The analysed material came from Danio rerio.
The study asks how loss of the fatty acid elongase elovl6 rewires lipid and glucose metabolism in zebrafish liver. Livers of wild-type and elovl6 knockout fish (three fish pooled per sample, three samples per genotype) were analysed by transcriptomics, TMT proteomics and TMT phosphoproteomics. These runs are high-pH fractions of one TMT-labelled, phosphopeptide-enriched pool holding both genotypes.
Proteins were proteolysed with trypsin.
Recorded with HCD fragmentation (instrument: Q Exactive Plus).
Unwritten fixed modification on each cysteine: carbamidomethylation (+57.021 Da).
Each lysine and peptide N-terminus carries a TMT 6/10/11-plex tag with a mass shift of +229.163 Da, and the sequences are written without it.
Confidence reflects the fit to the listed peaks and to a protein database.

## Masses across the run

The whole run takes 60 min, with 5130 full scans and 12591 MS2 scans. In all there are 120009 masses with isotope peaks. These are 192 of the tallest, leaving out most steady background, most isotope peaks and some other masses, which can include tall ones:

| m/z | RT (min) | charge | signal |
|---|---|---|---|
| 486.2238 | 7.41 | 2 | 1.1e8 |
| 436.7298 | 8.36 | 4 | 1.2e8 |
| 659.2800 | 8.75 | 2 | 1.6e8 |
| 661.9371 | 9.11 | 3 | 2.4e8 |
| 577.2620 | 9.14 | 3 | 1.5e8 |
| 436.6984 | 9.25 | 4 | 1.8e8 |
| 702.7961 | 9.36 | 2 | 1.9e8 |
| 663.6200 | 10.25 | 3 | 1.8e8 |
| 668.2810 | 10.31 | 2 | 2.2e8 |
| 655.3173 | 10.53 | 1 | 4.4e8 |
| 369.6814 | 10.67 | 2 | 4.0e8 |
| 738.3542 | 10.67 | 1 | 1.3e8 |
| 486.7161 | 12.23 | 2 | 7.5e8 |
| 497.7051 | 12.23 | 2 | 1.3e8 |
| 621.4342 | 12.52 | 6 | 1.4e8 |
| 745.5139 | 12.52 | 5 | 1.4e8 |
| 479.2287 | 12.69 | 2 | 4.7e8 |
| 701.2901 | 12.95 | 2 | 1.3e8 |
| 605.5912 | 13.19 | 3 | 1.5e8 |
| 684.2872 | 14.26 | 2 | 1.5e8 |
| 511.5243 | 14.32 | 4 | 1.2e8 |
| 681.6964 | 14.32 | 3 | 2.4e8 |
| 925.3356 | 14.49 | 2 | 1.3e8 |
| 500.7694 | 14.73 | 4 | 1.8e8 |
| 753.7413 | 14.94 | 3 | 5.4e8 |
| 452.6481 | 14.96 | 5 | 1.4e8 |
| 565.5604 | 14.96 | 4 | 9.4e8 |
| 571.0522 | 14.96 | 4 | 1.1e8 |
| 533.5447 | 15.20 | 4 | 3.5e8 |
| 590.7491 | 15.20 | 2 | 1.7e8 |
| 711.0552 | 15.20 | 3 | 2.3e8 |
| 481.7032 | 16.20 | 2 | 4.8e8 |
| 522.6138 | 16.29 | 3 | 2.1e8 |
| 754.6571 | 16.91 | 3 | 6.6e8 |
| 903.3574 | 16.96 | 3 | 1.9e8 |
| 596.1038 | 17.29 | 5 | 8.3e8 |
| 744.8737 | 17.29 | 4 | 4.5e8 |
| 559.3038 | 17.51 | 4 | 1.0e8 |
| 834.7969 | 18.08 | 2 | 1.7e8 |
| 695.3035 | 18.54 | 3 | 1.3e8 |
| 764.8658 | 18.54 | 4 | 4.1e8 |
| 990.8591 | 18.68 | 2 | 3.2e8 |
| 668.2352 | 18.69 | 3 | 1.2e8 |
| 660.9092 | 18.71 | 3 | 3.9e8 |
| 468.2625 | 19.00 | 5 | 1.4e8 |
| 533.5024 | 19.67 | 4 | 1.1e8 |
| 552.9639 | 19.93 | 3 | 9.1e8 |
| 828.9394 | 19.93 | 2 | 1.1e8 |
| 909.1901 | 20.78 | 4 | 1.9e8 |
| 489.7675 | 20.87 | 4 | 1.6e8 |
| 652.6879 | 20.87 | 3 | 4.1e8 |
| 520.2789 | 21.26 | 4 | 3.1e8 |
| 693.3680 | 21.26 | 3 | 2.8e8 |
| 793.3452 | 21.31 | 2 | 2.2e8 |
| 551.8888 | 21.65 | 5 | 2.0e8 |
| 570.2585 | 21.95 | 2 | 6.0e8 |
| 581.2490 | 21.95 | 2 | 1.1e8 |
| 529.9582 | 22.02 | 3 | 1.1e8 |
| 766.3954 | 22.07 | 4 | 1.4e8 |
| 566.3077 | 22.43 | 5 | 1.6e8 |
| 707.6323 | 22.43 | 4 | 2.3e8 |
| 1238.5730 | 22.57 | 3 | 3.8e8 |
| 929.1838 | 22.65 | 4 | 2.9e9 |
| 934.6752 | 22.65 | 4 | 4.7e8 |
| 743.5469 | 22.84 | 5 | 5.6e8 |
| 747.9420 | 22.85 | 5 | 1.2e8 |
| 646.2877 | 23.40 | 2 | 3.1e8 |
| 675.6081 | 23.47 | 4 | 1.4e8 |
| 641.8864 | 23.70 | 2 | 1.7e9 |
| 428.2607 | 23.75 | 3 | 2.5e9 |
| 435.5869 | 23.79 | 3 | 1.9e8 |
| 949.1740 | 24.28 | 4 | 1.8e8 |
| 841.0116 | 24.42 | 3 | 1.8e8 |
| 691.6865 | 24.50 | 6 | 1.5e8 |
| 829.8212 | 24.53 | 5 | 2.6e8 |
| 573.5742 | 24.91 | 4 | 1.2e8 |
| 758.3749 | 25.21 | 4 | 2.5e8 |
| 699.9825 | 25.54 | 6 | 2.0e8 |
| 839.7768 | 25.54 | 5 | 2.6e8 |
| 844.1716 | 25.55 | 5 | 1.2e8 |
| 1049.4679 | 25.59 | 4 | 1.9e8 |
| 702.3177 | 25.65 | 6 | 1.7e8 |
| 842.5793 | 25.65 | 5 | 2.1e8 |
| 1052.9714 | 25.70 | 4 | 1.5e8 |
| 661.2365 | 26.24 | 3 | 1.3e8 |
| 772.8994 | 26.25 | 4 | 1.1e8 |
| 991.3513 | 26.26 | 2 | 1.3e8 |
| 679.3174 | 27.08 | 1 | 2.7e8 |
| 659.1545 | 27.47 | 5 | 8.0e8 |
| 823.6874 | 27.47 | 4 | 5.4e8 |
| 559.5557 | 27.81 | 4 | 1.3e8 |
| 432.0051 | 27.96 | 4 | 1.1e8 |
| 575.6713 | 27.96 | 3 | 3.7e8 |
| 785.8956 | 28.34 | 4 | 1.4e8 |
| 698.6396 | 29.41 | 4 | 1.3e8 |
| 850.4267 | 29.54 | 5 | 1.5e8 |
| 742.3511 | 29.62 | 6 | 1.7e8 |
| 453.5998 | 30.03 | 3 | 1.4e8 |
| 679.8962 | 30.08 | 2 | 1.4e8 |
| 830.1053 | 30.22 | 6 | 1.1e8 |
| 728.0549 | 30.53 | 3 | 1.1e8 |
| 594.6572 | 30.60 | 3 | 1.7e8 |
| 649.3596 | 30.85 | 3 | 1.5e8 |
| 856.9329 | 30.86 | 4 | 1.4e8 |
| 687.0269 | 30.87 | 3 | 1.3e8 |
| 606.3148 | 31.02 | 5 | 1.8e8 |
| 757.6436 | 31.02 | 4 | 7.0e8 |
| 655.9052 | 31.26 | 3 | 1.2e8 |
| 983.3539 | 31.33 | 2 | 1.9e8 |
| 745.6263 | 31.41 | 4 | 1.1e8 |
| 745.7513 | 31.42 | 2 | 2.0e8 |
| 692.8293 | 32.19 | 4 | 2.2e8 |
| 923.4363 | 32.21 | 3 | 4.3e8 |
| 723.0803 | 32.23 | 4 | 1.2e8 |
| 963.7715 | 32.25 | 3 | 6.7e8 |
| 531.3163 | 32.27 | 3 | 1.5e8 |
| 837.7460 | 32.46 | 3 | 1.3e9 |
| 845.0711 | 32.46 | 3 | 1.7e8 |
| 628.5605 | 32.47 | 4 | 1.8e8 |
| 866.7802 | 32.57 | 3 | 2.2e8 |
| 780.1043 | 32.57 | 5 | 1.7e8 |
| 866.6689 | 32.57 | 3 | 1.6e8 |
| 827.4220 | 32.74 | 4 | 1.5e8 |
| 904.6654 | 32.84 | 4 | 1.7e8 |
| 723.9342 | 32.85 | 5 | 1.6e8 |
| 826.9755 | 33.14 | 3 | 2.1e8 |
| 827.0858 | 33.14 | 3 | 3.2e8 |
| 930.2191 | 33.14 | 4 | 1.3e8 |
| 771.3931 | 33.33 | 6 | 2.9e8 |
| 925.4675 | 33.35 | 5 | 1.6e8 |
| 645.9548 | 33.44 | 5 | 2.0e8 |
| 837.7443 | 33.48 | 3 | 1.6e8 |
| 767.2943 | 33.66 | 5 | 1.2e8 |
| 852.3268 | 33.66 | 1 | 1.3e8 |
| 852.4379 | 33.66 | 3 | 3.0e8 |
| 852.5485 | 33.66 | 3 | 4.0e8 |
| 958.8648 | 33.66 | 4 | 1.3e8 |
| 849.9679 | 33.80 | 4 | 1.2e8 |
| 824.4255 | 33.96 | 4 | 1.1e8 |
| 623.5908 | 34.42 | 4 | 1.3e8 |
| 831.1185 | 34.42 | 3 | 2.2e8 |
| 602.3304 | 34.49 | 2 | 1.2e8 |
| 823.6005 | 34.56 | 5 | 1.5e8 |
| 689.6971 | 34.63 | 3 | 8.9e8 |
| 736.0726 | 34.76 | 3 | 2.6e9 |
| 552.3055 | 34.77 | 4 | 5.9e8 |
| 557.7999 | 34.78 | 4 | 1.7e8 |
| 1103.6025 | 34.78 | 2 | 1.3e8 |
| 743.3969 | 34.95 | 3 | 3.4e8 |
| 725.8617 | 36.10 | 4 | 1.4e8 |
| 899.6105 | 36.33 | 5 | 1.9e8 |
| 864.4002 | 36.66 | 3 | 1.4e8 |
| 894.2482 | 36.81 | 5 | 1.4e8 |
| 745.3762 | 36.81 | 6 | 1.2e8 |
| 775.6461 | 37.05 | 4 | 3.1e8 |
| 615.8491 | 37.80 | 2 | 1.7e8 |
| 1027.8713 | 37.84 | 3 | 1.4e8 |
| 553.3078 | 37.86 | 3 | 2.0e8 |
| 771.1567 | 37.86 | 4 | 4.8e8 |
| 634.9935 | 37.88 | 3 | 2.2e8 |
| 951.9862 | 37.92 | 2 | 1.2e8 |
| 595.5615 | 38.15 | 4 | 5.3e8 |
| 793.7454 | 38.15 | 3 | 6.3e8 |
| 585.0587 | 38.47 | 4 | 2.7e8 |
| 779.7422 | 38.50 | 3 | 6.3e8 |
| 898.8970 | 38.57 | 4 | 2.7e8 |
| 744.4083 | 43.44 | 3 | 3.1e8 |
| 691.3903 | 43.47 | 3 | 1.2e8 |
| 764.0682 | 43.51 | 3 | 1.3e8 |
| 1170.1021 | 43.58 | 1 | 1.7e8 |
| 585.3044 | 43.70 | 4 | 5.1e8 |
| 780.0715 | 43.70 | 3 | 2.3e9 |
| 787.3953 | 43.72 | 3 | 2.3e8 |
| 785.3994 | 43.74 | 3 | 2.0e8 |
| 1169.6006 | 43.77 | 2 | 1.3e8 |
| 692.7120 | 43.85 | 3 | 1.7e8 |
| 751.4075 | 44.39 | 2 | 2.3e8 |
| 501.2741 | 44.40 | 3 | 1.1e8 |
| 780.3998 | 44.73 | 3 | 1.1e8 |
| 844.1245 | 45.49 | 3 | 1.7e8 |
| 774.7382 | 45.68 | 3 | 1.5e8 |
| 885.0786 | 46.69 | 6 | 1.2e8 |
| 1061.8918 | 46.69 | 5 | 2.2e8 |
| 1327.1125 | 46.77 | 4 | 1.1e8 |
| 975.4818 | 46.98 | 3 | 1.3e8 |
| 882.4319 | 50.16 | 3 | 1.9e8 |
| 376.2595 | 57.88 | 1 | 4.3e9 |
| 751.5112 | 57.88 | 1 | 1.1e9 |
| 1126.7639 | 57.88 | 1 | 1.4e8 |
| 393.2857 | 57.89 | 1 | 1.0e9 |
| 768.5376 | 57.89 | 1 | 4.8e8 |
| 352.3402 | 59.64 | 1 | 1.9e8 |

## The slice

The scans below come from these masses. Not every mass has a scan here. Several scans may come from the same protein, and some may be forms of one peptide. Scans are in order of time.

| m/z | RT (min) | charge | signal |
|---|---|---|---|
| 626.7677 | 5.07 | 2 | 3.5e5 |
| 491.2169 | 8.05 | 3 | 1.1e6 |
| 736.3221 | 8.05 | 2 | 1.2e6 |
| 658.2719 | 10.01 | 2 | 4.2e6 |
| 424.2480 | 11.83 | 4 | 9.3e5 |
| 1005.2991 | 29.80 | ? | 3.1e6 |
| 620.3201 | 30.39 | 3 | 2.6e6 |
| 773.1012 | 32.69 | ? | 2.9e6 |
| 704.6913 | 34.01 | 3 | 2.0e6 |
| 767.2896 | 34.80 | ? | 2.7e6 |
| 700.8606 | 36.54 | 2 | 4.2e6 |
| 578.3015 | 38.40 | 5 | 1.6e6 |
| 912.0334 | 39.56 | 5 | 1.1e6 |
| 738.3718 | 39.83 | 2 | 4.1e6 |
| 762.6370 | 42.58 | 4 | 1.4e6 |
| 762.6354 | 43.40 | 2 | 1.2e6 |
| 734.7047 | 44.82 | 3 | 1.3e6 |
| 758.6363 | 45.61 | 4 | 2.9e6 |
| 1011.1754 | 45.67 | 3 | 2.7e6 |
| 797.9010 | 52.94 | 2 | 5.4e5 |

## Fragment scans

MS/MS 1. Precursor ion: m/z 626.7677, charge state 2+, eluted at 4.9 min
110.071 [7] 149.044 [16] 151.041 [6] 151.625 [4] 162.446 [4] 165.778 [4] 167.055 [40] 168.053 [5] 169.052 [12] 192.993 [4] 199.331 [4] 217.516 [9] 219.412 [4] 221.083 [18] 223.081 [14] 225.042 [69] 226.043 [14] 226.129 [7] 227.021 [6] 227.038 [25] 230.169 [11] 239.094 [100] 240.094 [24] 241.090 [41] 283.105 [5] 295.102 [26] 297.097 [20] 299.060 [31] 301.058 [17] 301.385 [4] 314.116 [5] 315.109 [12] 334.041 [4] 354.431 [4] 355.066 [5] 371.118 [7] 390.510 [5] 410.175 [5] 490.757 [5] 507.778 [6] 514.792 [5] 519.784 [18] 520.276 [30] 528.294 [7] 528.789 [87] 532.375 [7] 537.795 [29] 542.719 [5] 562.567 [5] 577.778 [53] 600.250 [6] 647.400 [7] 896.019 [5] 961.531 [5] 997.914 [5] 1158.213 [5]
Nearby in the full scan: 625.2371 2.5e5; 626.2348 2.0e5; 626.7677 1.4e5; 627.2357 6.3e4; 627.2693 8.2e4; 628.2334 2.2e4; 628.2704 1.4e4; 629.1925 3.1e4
Fragment matches: nothing assigned
Ranked matches: not identified

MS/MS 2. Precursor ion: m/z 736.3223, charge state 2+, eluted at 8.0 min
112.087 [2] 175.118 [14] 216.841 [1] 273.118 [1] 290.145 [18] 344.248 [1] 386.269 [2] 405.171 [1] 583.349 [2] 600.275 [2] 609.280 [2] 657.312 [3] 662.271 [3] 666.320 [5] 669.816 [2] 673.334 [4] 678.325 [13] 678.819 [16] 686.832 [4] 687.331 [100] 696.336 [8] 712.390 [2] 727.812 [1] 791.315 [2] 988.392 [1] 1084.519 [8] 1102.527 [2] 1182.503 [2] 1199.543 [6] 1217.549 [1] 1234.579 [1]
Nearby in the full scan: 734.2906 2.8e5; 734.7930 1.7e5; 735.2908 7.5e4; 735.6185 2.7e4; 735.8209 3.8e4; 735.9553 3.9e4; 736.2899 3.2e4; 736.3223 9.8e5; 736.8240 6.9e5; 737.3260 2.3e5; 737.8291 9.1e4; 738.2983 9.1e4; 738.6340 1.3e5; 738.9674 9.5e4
Fragment matches: 175.12: y1 +R | 290.15: y2 +D | 405.17: y3 +D | 662.27: y6 +GAE | 791.32: y7 +E | 386.27: b1 +R | 1182.50: b9 | 273.12: y2-NH3 | 988.39: y10-H3PO4 | 583.35: b4-H3PO4 | 712.39: b5-H3PO4 | 1084.52: b9-H3PO4 | 1199.54: b10-H3PO4 | 600.28: b10-H3PO4^2 | 687.33: p-H3PO4^2 | 727.81: p-NH3^2 | 112.09: Imm-R-NH3
Ranked matches:
  RAGS[Phospho]EGAEDDR	0.99

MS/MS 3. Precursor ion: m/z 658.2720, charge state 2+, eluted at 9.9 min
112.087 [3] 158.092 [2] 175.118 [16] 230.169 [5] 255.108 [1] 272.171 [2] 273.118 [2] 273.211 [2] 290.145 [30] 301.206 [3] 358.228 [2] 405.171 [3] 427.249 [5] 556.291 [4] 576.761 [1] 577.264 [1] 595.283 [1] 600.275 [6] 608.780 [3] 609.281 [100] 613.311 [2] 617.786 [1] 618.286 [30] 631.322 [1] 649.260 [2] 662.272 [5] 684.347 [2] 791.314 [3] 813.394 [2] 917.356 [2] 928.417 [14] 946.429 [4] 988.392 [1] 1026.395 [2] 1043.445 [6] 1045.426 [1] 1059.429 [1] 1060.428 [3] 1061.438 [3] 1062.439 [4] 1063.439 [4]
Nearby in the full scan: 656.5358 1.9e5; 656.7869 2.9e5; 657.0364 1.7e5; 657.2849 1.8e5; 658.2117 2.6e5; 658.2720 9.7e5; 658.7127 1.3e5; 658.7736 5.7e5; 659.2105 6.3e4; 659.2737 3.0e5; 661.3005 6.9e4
Compared with scan 2, the neutral mass is about 156.10 Da lighter. Shared peaks include scan 2's y1, y2, y3, y6 and y7. Moved by the same mass: scan 2's b9 to 1026.40 (b8 here).
Fragment matches: 175.12: y1 +R | 290.15: y2 +D | 405.17: y3 +D | 662.27: y6 +GAE | 791.31: y7 +E | 301.21: b1 +A | 358.23: b2 +G | 1026.40: b8 | 158.09: y1-NH3 | 273.12: y2-NH3 | 917.36: y9-H3PO4 | 427.25: b3-H3PO4 | 556.29: b4-H3PO4 | 613.31: b5-H3PO4 | 684.35: b6-H3PO4 | 813.39: b7-H3PO4 | 928.42: b8-H3PO4 | 1043.45: b9-H3PO4 | 273.21: a1 | 609.28: p-H3PO4^2 | 649.26: p-H2O^2 | 112.09: Imm-R-NH3 | 230.17: tag ion
Ranked matches:
  AGS[Phospho]EGAEDDR	0.99

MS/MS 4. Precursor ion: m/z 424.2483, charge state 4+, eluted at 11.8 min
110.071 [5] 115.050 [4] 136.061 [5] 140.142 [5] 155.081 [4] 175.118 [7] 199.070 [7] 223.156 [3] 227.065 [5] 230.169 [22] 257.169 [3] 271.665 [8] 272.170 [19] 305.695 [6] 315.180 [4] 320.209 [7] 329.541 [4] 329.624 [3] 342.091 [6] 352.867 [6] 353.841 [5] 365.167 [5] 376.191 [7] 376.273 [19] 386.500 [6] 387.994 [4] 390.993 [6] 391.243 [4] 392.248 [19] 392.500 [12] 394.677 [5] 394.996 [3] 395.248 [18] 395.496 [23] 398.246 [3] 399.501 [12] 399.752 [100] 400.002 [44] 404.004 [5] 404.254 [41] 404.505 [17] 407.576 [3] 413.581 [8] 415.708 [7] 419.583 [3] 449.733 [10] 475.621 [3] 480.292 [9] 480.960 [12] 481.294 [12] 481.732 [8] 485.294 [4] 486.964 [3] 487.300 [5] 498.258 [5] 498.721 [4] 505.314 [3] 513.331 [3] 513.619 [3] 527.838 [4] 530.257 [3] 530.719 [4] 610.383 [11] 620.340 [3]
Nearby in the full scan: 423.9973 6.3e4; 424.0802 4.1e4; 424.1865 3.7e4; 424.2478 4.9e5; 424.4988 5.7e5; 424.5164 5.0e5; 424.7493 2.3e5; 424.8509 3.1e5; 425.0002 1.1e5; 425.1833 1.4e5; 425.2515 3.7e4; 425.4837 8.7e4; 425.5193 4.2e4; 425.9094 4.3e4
Fragment matches: 376.27: y1 +K | 513.33: y2 +H | 257.17: y2^2 | 610.38: y3 +P | 305.70: y3^2 | 527.84: y5^2 +SK | 271.67: b3-H3PO4^2 | 315.18: b4-H3PO4^2 | 399.75: p-H3PO4^4 | 110.07: Imm-H | 230.17: tag ion | 400.00: p-H3PO4^4+i
Ranked matches:
  RSS[Phospho]SKPHK	0.50
  RS[Phospho]SSKPHK	0.40
  RSSS[Phospho]KPHK	0.05
Localization is not certain.

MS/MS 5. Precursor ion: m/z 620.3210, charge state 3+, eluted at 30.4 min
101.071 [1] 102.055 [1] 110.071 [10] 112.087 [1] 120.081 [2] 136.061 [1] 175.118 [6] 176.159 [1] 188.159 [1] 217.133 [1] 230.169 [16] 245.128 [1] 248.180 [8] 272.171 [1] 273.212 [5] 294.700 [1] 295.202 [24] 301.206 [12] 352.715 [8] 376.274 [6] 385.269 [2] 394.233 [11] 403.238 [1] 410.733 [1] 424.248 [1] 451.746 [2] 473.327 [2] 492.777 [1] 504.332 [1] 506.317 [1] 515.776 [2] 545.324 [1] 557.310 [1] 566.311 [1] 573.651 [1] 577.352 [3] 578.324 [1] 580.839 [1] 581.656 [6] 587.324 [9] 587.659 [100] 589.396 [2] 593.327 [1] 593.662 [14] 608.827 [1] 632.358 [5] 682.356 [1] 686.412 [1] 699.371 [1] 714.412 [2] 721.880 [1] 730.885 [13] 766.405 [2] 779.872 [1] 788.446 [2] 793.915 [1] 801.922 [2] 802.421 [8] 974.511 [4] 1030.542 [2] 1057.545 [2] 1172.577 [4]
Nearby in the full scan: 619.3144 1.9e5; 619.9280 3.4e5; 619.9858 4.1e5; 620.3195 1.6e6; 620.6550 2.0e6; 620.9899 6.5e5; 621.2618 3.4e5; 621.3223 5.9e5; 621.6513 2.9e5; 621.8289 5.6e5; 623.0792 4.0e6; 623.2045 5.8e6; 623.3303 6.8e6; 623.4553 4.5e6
Fragment matches: 175.12: y1 +R | 589.40: y3 +GK | 295.20: y3^2 | 352.72: y4^2 +D | 779.87: y12^2 | 301.21: b1 +A | 545.32: b3 +PF | 632.36: b4 +S | 788.45: b6 +VG | 974.51: b8 +AD | 686.41: y4-H2O | 394.23: y5-H3PO4^2 | 451.75: y6-H3PO4^2 | 1030.54: y8-H3PO4 | 515.78: y8-H3PO4^2 | 608.83: y10-H3PO4^2 | 682.36: y11-H3PO4^2 | 730.89: y12-H3PO4^2 | 1057.55: b9-H3PO4 | 1172.58: b10-H3PO4 | 273.21: a1 | 587.66: p-H3PO4^3 | 217.13: PF-CO internal | 245.13: PF internal | 112.09: Imm-R-NH3 | 120.08: Imm-F | 230.17: tag ion
Ranked matches:
  APFSVGADT[Phospho]DGKR	0.99

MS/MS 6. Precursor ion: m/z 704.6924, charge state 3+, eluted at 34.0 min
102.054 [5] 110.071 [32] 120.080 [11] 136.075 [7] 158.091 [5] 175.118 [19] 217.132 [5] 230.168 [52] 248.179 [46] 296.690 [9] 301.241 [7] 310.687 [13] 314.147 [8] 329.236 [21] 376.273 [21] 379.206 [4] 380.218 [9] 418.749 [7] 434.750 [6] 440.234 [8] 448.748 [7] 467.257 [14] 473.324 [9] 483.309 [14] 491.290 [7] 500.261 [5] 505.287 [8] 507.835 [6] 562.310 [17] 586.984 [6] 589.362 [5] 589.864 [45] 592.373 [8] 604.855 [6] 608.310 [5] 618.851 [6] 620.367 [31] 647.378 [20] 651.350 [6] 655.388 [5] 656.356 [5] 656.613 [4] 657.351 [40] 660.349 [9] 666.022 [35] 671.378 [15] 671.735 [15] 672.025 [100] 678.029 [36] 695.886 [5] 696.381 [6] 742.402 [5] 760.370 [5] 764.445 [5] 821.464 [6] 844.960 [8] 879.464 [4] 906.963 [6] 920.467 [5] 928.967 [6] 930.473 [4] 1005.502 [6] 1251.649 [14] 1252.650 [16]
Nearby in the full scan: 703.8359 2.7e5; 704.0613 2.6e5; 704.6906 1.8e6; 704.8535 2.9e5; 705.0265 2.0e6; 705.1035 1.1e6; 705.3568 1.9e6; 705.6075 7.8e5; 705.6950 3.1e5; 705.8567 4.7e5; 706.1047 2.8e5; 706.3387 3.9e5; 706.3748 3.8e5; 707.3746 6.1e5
Fragment matches: 175.12: y1 +R | 379.21: y3 +GF | 608.31: y5 +TQ | 380.22: b4^2 | 448.75: b5^2 +H | 505.29: b6^2 +L | 562.31: b7^2 +N | 618.85: b8^2 +L | 158.09: y1-NH3 | 1005.50: y9-H3PO4 | 742.40: b4-NH3 | 879.46: b5-NH3 | 440.23: b5-NH3^2 | 672.03: p-H3PO4^3 | 102.05: Imm-E | 110.07: Imm-H | 120.08: Imm-F | 230.17: tag ion
Ranked matches:
  FRPEHLNLTS[Phospho]TQGFR	0.80
  FRPEHLNLT[Phospho]STQGFR	0.15
Localization is not certain.

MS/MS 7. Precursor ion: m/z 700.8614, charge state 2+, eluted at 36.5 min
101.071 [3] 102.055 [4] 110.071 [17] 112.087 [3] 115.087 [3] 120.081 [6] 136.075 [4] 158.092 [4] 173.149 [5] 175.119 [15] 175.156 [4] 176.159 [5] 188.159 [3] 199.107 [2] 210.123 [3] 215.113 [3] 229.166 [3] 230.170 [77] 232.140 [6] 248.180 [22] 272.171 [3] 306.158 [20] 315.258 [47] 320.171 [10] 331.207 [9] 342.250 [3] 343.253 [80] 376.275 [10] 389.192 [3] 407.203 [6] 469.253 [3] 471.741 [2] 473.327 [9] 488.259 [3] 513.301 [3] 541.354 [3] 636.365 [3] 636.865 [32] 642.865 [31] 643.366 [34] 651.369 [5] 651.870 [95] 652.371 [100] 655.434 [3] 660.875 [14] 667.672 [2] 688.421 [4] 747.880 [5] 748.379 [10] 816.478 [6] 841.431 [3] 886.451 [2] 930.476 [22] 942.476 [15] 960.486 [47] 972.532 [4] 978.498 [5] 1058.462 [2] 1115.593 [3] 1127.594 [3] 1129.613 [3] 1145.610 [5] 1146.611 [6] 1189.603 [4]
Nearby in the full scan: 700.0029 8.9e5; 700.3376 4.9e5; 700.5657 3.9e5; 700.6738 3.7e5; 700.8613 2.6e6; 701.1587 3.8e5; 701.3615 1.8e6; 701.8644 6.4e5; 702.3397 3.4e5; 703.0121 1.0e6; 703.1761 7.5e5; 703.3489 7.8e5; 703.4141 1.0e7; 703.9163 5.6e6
Fragment matches: 175.12: y1 +R | 232.14: y2 +G | 331.21: y3 +V | 1058.46: y9 | 343.25: b1 +I | 541.35: b3 +PT | 688.42: b4 +F | 816.48: b5 +Q | 158.09: y1-NH3 | 215.11: y2-NH3 | 960.49: y9-H3PO4 | 972.53: b7-H3PO4 | 315.26: a1 | 651.87: p-H3PO4^2 | 101.07: Imm-Q | 112.09: Imm-R-NH3 | 120.08: Imm-F | 230.17: tag ion | 652.37: p-H3PO4^2+i
Ranked matches:
  IPTFQSS[Phospho]VGR	0.55
  IPTFQS[Phospho]SVGR	0.45
Localization is not certain.

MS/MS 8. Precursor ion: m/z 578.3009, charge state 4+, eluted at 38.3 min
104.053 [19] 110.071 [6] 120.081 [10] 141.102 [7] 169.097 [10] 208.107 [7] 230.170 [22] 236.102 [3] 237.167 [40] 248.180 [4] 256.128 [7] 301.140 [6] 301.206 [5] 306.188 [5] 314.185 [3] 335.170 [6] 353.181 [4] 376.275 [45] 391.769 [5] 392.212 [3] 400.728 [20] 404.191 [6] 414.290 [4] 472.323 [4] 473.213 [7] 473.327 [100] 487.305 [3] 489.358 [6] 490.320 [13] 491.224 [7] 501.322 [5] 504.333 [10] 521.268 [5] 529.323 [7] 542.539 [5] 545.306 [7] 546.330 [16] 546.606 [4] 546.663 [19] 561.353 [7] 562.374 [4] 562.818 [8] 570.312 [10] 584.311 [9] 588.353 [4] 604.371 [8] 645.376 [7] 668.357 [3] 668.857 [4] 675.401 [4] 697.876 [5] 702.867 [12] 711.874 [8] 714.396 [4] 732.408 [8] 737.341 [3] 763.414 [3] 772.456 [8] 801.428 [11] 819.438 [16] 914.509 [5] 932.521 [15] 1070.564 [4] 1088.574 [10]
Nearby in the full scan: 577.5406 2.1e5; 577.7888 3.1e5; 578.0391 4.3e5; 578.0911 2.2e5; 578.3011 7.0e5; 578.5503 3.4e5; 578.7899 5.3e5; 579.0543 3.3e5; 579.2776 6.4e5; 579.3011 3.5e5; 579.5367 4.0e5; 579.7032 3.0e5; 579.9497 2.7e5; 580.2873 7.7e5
Fragment matches: 376.28: y1 +K | 473.33: y2 +P | 237.17: y2^2 | 604.37: y3 +M | 675.40: y4 +A | 772.46: y5 +P | 562.82: y9^2 | 301.21: b1 +A | 414.29: b2 +L | 501.32: b3 +S | 588.35: b4 +S | 645.38: b5 +G | 732.41: b6 +S | 819.44: b7 +S | 932.52: b8 +L | 714.40: b6-H2O | 801.43: b7-H2O | 914.51: b8-H2O | 1088.57: b10-H3PO4 | 141.10: PA-CO internal | 169.10: PA internal | 256.13: PAS internal | 353.18: PPAS internal | 521.27: PPASPA internal | 104.05: Imm-M | 230.17: tag ion
Ranked matches:
  ALSSGSSLSS[Phospho]PPASPAMPK	0.75
  ALSSGSSLSSPPAS[Phospho]PAMPK	0.10
  ALSSGSSLS[Phospho]SPPASPAMPK	0.10
Localization is not certain.

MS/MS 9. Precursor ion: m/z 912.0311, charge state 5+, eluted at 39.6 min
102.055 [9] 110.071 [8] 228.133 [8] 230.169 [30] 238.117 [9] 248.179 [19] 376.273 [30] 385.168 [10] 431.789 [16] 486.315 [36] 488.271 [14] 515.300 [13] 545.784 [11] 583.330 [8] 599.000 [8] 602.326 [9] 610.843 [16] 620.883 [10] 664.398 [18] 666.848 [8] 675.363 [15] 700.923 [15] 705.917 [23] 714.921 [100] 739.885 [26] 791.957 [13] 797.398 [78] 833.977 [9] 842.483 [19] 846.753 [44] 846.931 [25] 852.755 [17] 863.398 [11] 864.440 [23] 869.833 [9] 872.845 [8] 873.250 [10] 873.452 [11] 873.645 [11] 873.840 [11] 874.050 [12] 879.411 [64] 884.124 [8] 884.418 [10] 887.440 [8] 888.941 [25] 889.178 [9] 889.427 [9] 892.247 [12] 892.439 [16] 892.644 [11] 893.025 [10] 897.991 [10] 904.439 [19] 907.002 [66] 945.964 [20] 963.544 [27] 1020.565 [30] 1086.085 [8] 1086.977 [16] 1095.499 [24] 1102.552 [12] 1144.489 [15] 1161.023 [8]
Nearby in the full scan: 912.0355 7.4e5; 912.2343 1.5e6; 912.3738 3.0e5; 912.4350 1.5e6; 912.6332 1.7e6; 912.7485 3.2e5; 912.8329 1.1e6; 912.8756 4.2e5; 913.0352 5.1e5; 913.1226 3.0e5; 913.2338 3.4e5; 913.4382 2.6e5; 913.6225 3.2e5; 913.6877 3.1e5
Fragment matches: 376.27: y1 +K | 431.79: y3^2 +KE | 610.84: y6^2 +NED | 675.36: y7^2 +E | 739.89: y8^2 +E | 797.40: y9^2 +D | 846.93: y10^2 +V | 904.44: y11^2 +D | 515.30: b3 +GID | 486.32: b5^2 +VK | 620.88: b8^2 +PAT | 664.40: b9^2 +S | 714.92: b10^2 +T | 791.96: b12^2 +PG | 842.48: b13^2 +T | 907.00: b14^2 +E | 963.54: b15^2 +L | 1020.57: b16^2 +N | 1086.09: b17^2 +M | 602.33: y6-NH3^2 | 666.85: y7-NH3^2 | 945.96: y12-H3PO4^2 | 1086.98: y14-H3PO4^2 | 1144.49: y15-H3PO4^2 | 705.92: b10-H2O^2 | 897.99: b14-H2O^2 | 228.13: LN internal | 385.17: PGTE internal | 102.06: Imm-E | 230.17: tag ion
Ranked matches:
  GIDVKPATSTPGTELNMDS[Phospho]DT[Phospho]DVDEENEDKEK	0.99

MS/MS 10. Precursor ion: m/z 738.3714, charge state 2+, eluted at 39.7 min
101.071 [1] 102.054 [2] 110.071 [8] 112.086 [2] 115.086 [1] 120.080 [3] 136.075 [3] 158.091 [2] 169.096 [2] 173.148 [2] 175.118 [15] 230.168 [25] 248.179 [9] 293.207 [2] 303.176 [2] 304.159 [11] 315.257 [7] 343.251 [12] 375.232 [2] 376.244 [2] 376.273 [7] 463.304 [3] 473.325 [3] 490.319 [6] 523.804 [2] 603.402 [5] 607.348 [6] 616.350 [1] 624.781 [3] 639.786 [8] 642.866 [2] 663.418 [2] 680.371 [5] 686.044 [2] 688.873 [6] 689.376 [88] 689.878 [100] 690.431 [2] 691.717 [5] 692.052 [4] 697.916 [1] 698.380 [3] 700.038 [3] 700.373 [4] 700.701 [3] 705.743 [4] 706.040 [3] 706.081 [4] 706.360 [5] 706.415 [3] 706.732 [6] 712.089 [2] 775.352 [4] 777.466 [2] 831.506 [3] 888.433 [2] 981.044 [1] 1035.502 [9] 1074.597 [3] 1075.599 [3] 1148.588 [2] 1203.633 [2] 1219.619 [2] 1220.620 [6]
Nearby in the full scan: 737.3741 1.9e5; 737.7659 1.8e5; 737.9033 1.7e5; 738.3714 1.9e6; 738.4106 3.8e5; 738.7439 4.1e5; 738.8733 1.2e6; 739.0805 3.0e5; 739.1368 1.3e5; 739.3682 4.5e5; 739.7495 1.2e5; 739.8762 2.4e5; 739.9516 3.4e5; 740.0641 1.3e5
Fragment matches: 175.12: y1 +R | 304.16: y2 +E | 343.25: b1 +I | 490.32: b2 +F | 603.40: b3 +I | 690.43: b4 +S | 777.47: b5 +S | 158.09: y1-NH3 | 775.35: y7-H3PO4 | 888.43: y8-H3PO4 | 1035.50: y9-H3PO4 | 1074.60: b8-H3PO4 | 1203.63: b9-H3PO4 | 315.26: a1 | 689.38: p-H3PO4^2 | 102.05: Imm-E | 112.09: Imm-R-NH3 | 120.08: Imm-F | 230.17: tag ion | 689.88: p-H3PO4^2+i | 1075.60: b8-H3PO4+i
Ranked matches:
  IFISSVS[Phospho]EER	0.90
  IFISS[Phospho]VSEER	0.05
Localization is not certain.

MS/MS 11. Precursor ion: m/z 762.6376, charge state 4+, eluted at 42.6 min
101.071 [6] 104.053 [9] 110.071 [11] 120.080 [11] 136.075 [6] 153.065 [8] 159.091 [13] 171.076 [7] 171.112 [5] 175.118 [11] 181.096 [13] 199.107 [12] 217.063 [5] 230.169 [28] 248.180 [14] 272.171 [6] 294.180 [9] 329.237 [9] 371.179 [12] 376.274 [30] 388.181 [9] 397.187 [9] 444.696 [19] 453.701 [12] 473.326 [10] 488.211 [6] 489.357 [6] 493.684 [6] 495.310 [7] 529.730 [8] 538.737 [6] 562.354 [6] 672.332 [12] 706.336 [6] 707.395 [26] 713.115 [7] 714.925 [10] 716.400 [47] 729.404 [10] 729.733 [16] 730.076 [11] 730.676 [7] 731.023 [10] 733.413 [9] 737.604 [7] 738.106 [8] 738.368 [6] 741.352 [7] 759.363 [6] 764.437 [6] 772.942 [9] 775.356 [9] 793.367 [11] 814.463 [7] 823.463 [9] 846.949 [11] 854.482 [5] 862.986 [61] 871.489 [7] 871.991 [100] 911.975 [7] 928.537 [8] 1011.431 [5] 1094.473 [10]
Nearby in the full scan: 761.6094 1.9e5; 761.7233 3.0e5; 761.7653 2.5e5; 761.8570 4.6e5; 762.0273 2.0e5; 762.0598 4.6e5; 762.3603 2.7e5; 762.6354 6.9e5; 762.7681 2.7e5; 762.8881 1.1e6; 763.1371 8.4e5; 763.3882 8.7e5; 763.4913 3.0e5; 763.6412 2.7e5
Fragment matches: 175.12: y1 +R | 733.41: y7 | 716.40: y11^2 | 772.94: y12^2 +L | 823.46: y13^2 +T | 871.99: y14^2 +P | 928.54: y15^2 +L | 706.34: b4 | 793.37: b5 +S | 707.40: y11-H2O^2 | 814.46: y13-H2O^2 | 862.99: y14-H2O^2 | 775.36: b5-H2O | 1094.47: b8-H3PO4 | 171.11: PT-CO internal | 181.10: PT-H2O internal | 199.11: PT internal | 101.07: Imm-Q | 104.05: Imm-M | 230.17: tag ion
Ranked matches:
  NM[Oxidation]SQSMS[Phospho]TLPTLPEKDSAISLSR	0.30
  NM[Oxidation]SQSMST[Phospho]LPTLPEKDSAISLSR	0.25
  NM[Oxidation]SQSMSTLPT[Phospho]LPEKDSAISLSR	0.20
  NM[Oxidation]SQS[Phospho]MSTLPTLPEKDSAISLSR	0.15
Localization is not certain.

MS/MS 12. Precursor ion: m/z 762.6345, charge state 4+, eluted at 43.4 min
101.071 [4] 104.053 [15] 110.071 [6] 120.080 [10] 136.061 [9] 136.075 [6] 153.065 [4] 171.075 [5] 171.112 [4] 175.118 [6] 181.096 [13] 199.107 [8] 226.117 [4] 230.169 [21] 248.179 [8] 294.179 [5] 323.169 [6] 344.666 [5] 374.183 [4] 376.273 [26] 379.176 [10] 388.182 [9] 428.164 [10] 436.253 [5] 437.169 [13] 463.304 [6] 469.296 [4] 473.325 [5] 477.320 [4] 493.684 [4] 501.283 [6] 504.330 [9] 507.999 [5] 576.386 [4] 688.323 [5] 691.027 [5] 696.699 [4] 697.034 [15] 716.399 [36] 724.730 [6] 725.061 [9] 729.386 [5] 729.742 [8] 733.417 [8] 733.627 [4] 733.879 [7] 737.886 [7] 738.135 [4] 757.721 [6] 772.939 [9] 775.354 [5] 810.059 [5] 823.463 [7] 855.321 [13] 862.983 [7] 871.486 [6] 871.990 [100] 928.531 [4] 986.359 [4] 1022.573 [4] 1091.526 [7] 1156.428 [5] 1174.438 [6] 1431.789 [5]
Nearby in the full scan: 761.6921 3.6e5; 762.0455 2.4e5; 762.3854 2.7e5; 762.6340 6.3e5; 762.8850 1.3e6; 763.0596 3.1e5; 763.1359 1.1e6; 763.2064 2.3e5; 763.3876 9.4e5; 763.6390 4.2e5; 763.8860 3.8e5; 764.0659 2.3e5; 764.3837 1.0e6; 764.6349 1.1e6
Fragment matches: 175.12: y1 +R | 733.42: y7 | 1431.79: y11 | 716.40: y11^2 | 772.94: y12^2 +L | 823.46: y13^2 +T | 871.99: y14^2 +P | 928.53: y15^2 +L | 1022.57: y17^2 +ST | 862.98: y14-H2O^2 | 688.32: b4-H3PO4 | 775.35: b5-H3PO4 | 855.32: b5-H2O | 986.36: b6-H2O | 1174.44: b8-H2O | 1091.53: b15-H2O^2 | 738.14: p-H3PO4^4 | 171.11: PT-CO internal | 181.10: PT-H2O internal | 199.11: PT internal | 101.07: Imm-Q | 104.05: Imm-M | 230.17: tag ion
Ranked matches:
  NM[Oxidation]S[Phospho]QSMSTLPTLPEKDSAISLSR	0.90

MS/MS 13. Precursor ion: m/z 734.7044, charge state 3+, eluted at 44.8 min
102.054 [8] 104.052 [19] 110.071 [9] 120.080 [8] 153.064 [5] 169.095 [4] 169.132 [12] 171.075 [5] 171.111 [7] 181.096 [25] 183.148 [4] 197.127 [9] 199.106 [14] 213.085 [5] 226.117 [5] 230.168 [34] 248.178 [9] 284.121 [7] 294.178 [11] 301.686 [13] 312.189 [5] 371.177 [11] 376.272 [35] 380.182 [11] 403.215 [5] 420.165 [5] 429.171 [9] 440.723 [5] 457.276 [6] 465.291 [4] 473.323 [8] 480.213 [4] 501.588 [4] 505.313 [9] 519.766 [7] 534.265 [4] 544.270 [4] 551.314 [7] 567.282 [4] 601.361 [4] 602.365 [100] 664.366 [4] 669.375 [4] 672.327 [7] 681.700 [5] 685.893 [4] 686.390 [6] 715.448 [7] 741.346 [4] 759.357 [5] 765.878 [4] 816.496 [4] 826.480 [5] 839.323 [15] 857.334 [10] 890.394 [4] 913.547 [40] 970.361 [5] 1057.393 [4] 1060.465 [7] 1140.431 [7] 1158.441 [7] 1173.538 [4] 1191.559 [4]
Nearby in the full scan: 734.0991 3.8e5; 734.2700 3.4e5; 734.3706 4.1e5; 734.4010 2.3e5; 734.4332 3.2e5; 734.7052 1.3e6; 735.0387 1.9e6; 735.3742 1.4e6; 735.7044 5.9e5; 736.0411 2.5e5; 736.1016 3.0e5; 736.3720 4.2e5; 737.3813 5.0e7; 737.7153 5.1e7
Fragment matches: 376.27: y1 +K | 505.31: y2 +E | 602.37: y3 +P | 301.69: y3^2 | 715.45: y4 +L | 816.50: y5 +T | 913.55: y6 +P | 457.28: y6^2 | 857.33: b5 | 664.37: y10-H2O^2 | 544.27: b3-H3PO4 | 672.33: b4-H3PO4 | 759.36: b5-H3PO4 | 839.32: b5-H2O | 890.39: b6-H3PO4 | 970.36: b6-H2O | 1057.39: b7-H2O | 1158.44: b8-H2O | 1191.56: b9-H3PO4 | 171.11: PT-CO internal | 181.10: PT-H2O internal | 199.11: PT internal | 294.18: TLP-H2O internal | 312.19: TLP internal | 102.05: Imm-E | 104.05: Imm-M | 230.17: tag ion
Ranked matches:
  NMS[Phospho]QSMSTLPTLPEK	0.99

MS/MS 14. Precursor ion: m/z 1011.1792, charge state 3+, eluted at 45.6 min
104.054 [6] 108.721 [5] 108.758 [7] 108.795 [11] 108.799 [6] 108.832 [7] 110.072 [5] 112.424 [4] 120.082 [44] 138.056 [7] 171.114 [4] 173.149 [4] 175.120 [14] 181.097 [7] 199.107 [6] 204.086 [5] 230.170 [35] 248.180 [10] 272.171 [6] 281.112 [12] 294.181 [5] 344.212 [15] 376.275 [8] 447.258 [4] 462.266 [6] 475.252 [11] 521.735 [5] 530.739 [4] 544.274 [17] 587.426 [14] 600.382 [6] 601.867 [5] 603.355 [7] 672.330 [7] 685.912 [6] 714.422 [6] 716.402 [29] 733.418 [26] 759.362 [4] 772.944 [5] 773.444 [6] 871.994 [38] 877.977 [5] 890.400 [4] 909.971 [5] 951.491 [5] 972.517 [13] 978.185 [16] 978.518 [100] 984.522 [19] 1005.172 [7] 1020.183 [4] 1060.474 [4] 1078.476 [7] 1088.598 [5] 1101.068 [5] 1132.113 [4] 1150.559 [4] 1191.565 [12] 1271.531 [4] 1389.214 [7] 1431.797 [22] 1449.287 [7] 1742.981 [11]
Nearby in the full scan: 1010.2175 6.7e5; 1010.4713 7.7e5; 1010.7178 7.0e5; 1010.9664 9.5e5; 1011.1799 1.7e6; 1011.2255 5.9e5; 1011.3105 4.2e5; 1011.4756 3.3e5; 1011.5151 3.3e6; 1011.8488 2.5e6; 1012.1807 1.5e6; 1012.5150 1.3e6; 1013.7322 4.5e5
Compared with scan 12, this peptide measures about 15.99 Da lighter. Recurring here: scan 12's y1, y7, y11, y11^2, y12^2 and y14^2.
Fragment matches: 175.12: y1 +R | 462.27: y4 +SLS | 733.42: y7 +SAI | 603.36: y9^2 +KD | 1431.80: y11 +PE | 716.40: y11^2 | 772.94: y12^2 +L | 1742.98: y14 +PT | 871.99: y14^2 | 344.21: b1 +N | 475.25: b2 +M | 544.27: b3-H3PO4 | 672.33: b4-H3PO4 | 759.36: b5-H3PO4 | 890.40: b6-H3PO4 | 1078.48: b8-H3PO4 | 1191.57: b9-H3PO4 | 1271.53: b9-H2O | 1101.07: b16-H3PO4^2 | 447.26: a2 | 978.52: p-H3PO4^3 | 1005.17: p-H2O^3 | 171.11: PT-CO internal | 181.10: PT-H2O internal | 199.11: PT internal | 104.05: Imm-M | 230.17: tag ion | 773.44: y12^2+i
Ranked matches:
  NMS[Phospho]QSMSTLPTLPEKDSAISLSR	0.80
  NMSQS[Phospho]MSTLPTLPEKDSAISLSR	0.15
Localization is not certain.

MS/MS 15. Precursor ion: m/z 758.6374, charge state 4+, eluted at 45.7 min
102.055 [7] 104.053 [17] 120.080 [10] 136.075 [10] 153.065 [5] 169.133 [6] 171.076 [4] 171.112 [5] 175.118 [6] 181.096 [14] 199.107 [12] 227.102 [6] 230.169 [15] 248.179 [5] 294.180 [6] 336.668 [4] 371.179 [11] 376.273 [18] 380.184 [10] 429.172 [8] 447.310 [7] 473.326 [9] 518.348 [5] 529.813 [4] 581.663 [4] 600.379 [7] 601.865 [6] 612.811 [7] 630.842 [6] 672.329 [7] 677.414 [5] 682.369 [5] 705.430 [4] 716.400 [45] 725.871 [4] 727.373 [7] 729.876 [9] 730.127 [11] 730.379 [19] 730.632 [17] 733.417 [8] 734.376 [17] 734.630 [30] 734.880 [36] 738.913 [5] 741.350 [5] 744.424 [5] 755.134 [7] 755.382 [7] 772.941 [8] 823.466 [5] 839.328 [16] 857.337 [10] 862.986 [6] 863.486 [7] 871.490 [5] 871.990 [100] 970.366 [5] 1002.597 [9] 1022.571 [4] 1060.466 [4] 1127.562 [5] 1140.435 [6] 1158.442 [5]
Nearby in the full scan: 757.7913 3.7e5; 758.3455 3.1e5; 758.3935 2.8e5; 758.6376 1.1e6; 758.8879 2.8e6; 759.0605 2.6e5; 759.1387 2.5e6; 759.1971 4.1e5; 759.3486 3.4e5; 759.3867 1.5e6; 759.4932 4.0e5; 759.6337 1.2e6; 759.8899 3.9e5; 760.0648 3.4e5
Relative to scan 12, this peptide measures about 15.99 Da lighter. Recurring here: scan 12's y1, y7, y11^2, y12^2, y13^2, y14^2 and y17^2.
Fragment matches: 175.12: y1 +R | 733.42: y7 | 716.40: y11^2 | 772.94: y12^2 +L | 823.47: y13^2 +T | 871.99: y14^2 +P | 581.66: y14^3 | 1022.57: y17^2 +STL | 857.34: b5 | 862.99: y14-H2O^2 | 863.49: y14-NH3^2 | 672.33: b4-H3PO4 | 839.33: b5-H2O | 970.37: b6-H2O | 1158.44: b8-H2O | 102.06: Imm-E | 104.05: Imm-M | 230.17: tag ion
Ranked matches:
  NMS[Phospho]QSMSTLPTLPEKDSAISLSR	0.90

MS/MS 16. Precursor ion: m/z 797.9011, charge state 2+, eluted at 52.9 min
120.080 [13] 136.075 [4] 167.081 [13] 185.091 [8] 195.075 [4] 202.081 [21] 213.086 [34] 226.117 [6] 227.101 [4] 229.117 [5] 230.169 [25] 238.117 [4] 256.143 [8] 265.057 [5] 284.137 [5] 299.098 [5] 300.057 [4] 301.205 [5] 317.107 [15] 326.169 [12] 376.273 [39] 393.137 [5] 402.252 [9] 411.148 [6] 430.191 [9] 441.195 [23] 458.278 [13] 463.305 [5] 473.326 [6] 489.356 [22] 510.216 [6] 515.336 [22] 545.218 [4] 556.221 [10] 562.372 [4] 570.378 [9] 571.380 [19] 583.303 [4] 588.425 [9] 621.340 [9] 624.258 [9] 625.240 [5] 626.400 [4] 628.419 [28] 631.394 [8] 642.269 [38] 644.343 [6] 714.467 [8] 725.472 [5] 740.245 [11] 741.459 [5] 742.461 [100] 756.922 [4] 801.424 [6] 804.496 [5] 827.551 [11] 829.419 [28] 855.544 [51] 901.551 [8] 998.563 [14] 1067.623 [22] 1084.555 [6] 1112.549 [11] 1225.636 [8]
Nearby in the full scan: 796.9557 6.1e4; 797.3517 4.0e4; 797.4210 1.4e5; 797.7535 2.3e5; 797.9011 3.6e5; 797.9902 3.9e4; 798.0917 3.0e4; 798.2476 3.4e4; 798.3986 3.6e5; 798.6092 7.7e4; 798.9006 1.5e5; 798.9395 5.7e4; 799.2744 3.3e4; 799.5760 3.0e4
Fragment matches: nothing assigned
Ranked matches: no peptide assigned

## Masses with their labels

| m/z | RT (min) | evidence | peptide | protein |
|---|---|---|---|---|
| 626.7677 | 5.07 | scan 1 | unknown | - |
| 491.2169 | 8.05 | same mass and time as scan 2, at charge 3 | RAGS[Phospho]EGAEDDR | gigyf1a |
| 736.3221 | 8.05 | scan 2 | RAGS[Phospho]EGAEDDR | gigyf1a |
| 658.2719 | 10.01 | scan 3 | AGS[Phospho]EGAEDDR | gigyf1a |
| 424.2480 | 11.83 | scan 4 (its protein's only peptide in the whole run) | RSS[Phospho]SKPHK (site uncertain) | slc4a2b (rests on one peptide) |
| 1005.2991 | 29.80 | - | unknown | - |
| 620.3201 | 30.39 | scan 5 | APFSVGADT[Phospho]DGKR | gys2 |
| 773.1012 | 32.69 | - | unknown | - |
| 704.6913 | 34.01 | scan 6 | FRPEHLNLTS[Phospho]TQGFR (site uncertain) | gys2 |
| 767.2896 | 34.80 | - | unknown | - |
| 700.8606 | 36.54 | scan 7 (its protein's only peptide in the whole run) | IPTFQSS[Phospho]VGR (site uncertain) | pld7 (rests on one peptide) |
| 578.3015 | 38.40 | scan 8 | ALSSGSSLSS[Phospho]PPASPAMPK (site uncertain) | gigyf1a |
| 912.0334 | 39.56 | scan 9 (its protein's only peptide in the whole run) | GIDVKPATSTPGTELNMDS[Phospho]DT[Phospho]DVDEENEDKEK | mdc1 (rests on one peptide) |
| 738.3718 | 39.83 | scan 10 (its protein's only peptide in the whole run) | IFISSVS[Phospho]EER (site uncertain) | clmna (rests on one peptide) |
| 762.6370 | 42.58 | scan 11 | NM[Oxidation]SQSMS[Phospho]TLPTLPEKDSAISLSR (site uncertain) | rab11fip1b |
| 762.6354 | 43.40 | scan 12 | NM[Oxidation]S[Phospho]QSMSTLPTLPEKDSAISLSR | rab11fip1b |
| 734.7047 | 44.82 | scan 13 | NMS[Phospho]QSMSTLPTLPEK | rab11fip1b |
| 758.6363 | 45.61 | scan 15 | NMS[Phospho]QSMSTLPTLPEKDSAISLSR | rab11fip1b |
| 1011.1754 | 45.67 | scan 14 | NMS[Phospho]QSMSTLPTLPEKDSAISLSR (site uncertain) | rab11fip1b |
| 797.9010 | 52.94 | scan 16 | unknown | - |

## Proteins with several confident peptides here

- Scans 2, 3 and 8: 3 peptides of GRB10-interacting GYF protein 1 isoform X1 (gigyf1a, A0A8M9Q2B5). These scans cover residues 15-33 and 265-275 of its 1029 residues.
- Scans 5 and 6: 2 peptides of Glycogen [starch] synthase, liver isoform X1 (gys2, A0AC58J5J7). These scans cover residues 622-636 and 681-693 of its 701 residues.
- Scans 11, 12, 13, 14 and 15: 2 peptides of Uncharacterized protein rab11fip1b isoform X1 (rab11fip1b, A0A8M2BBC4). These scans cover residues 227-249 of its 1253 residues.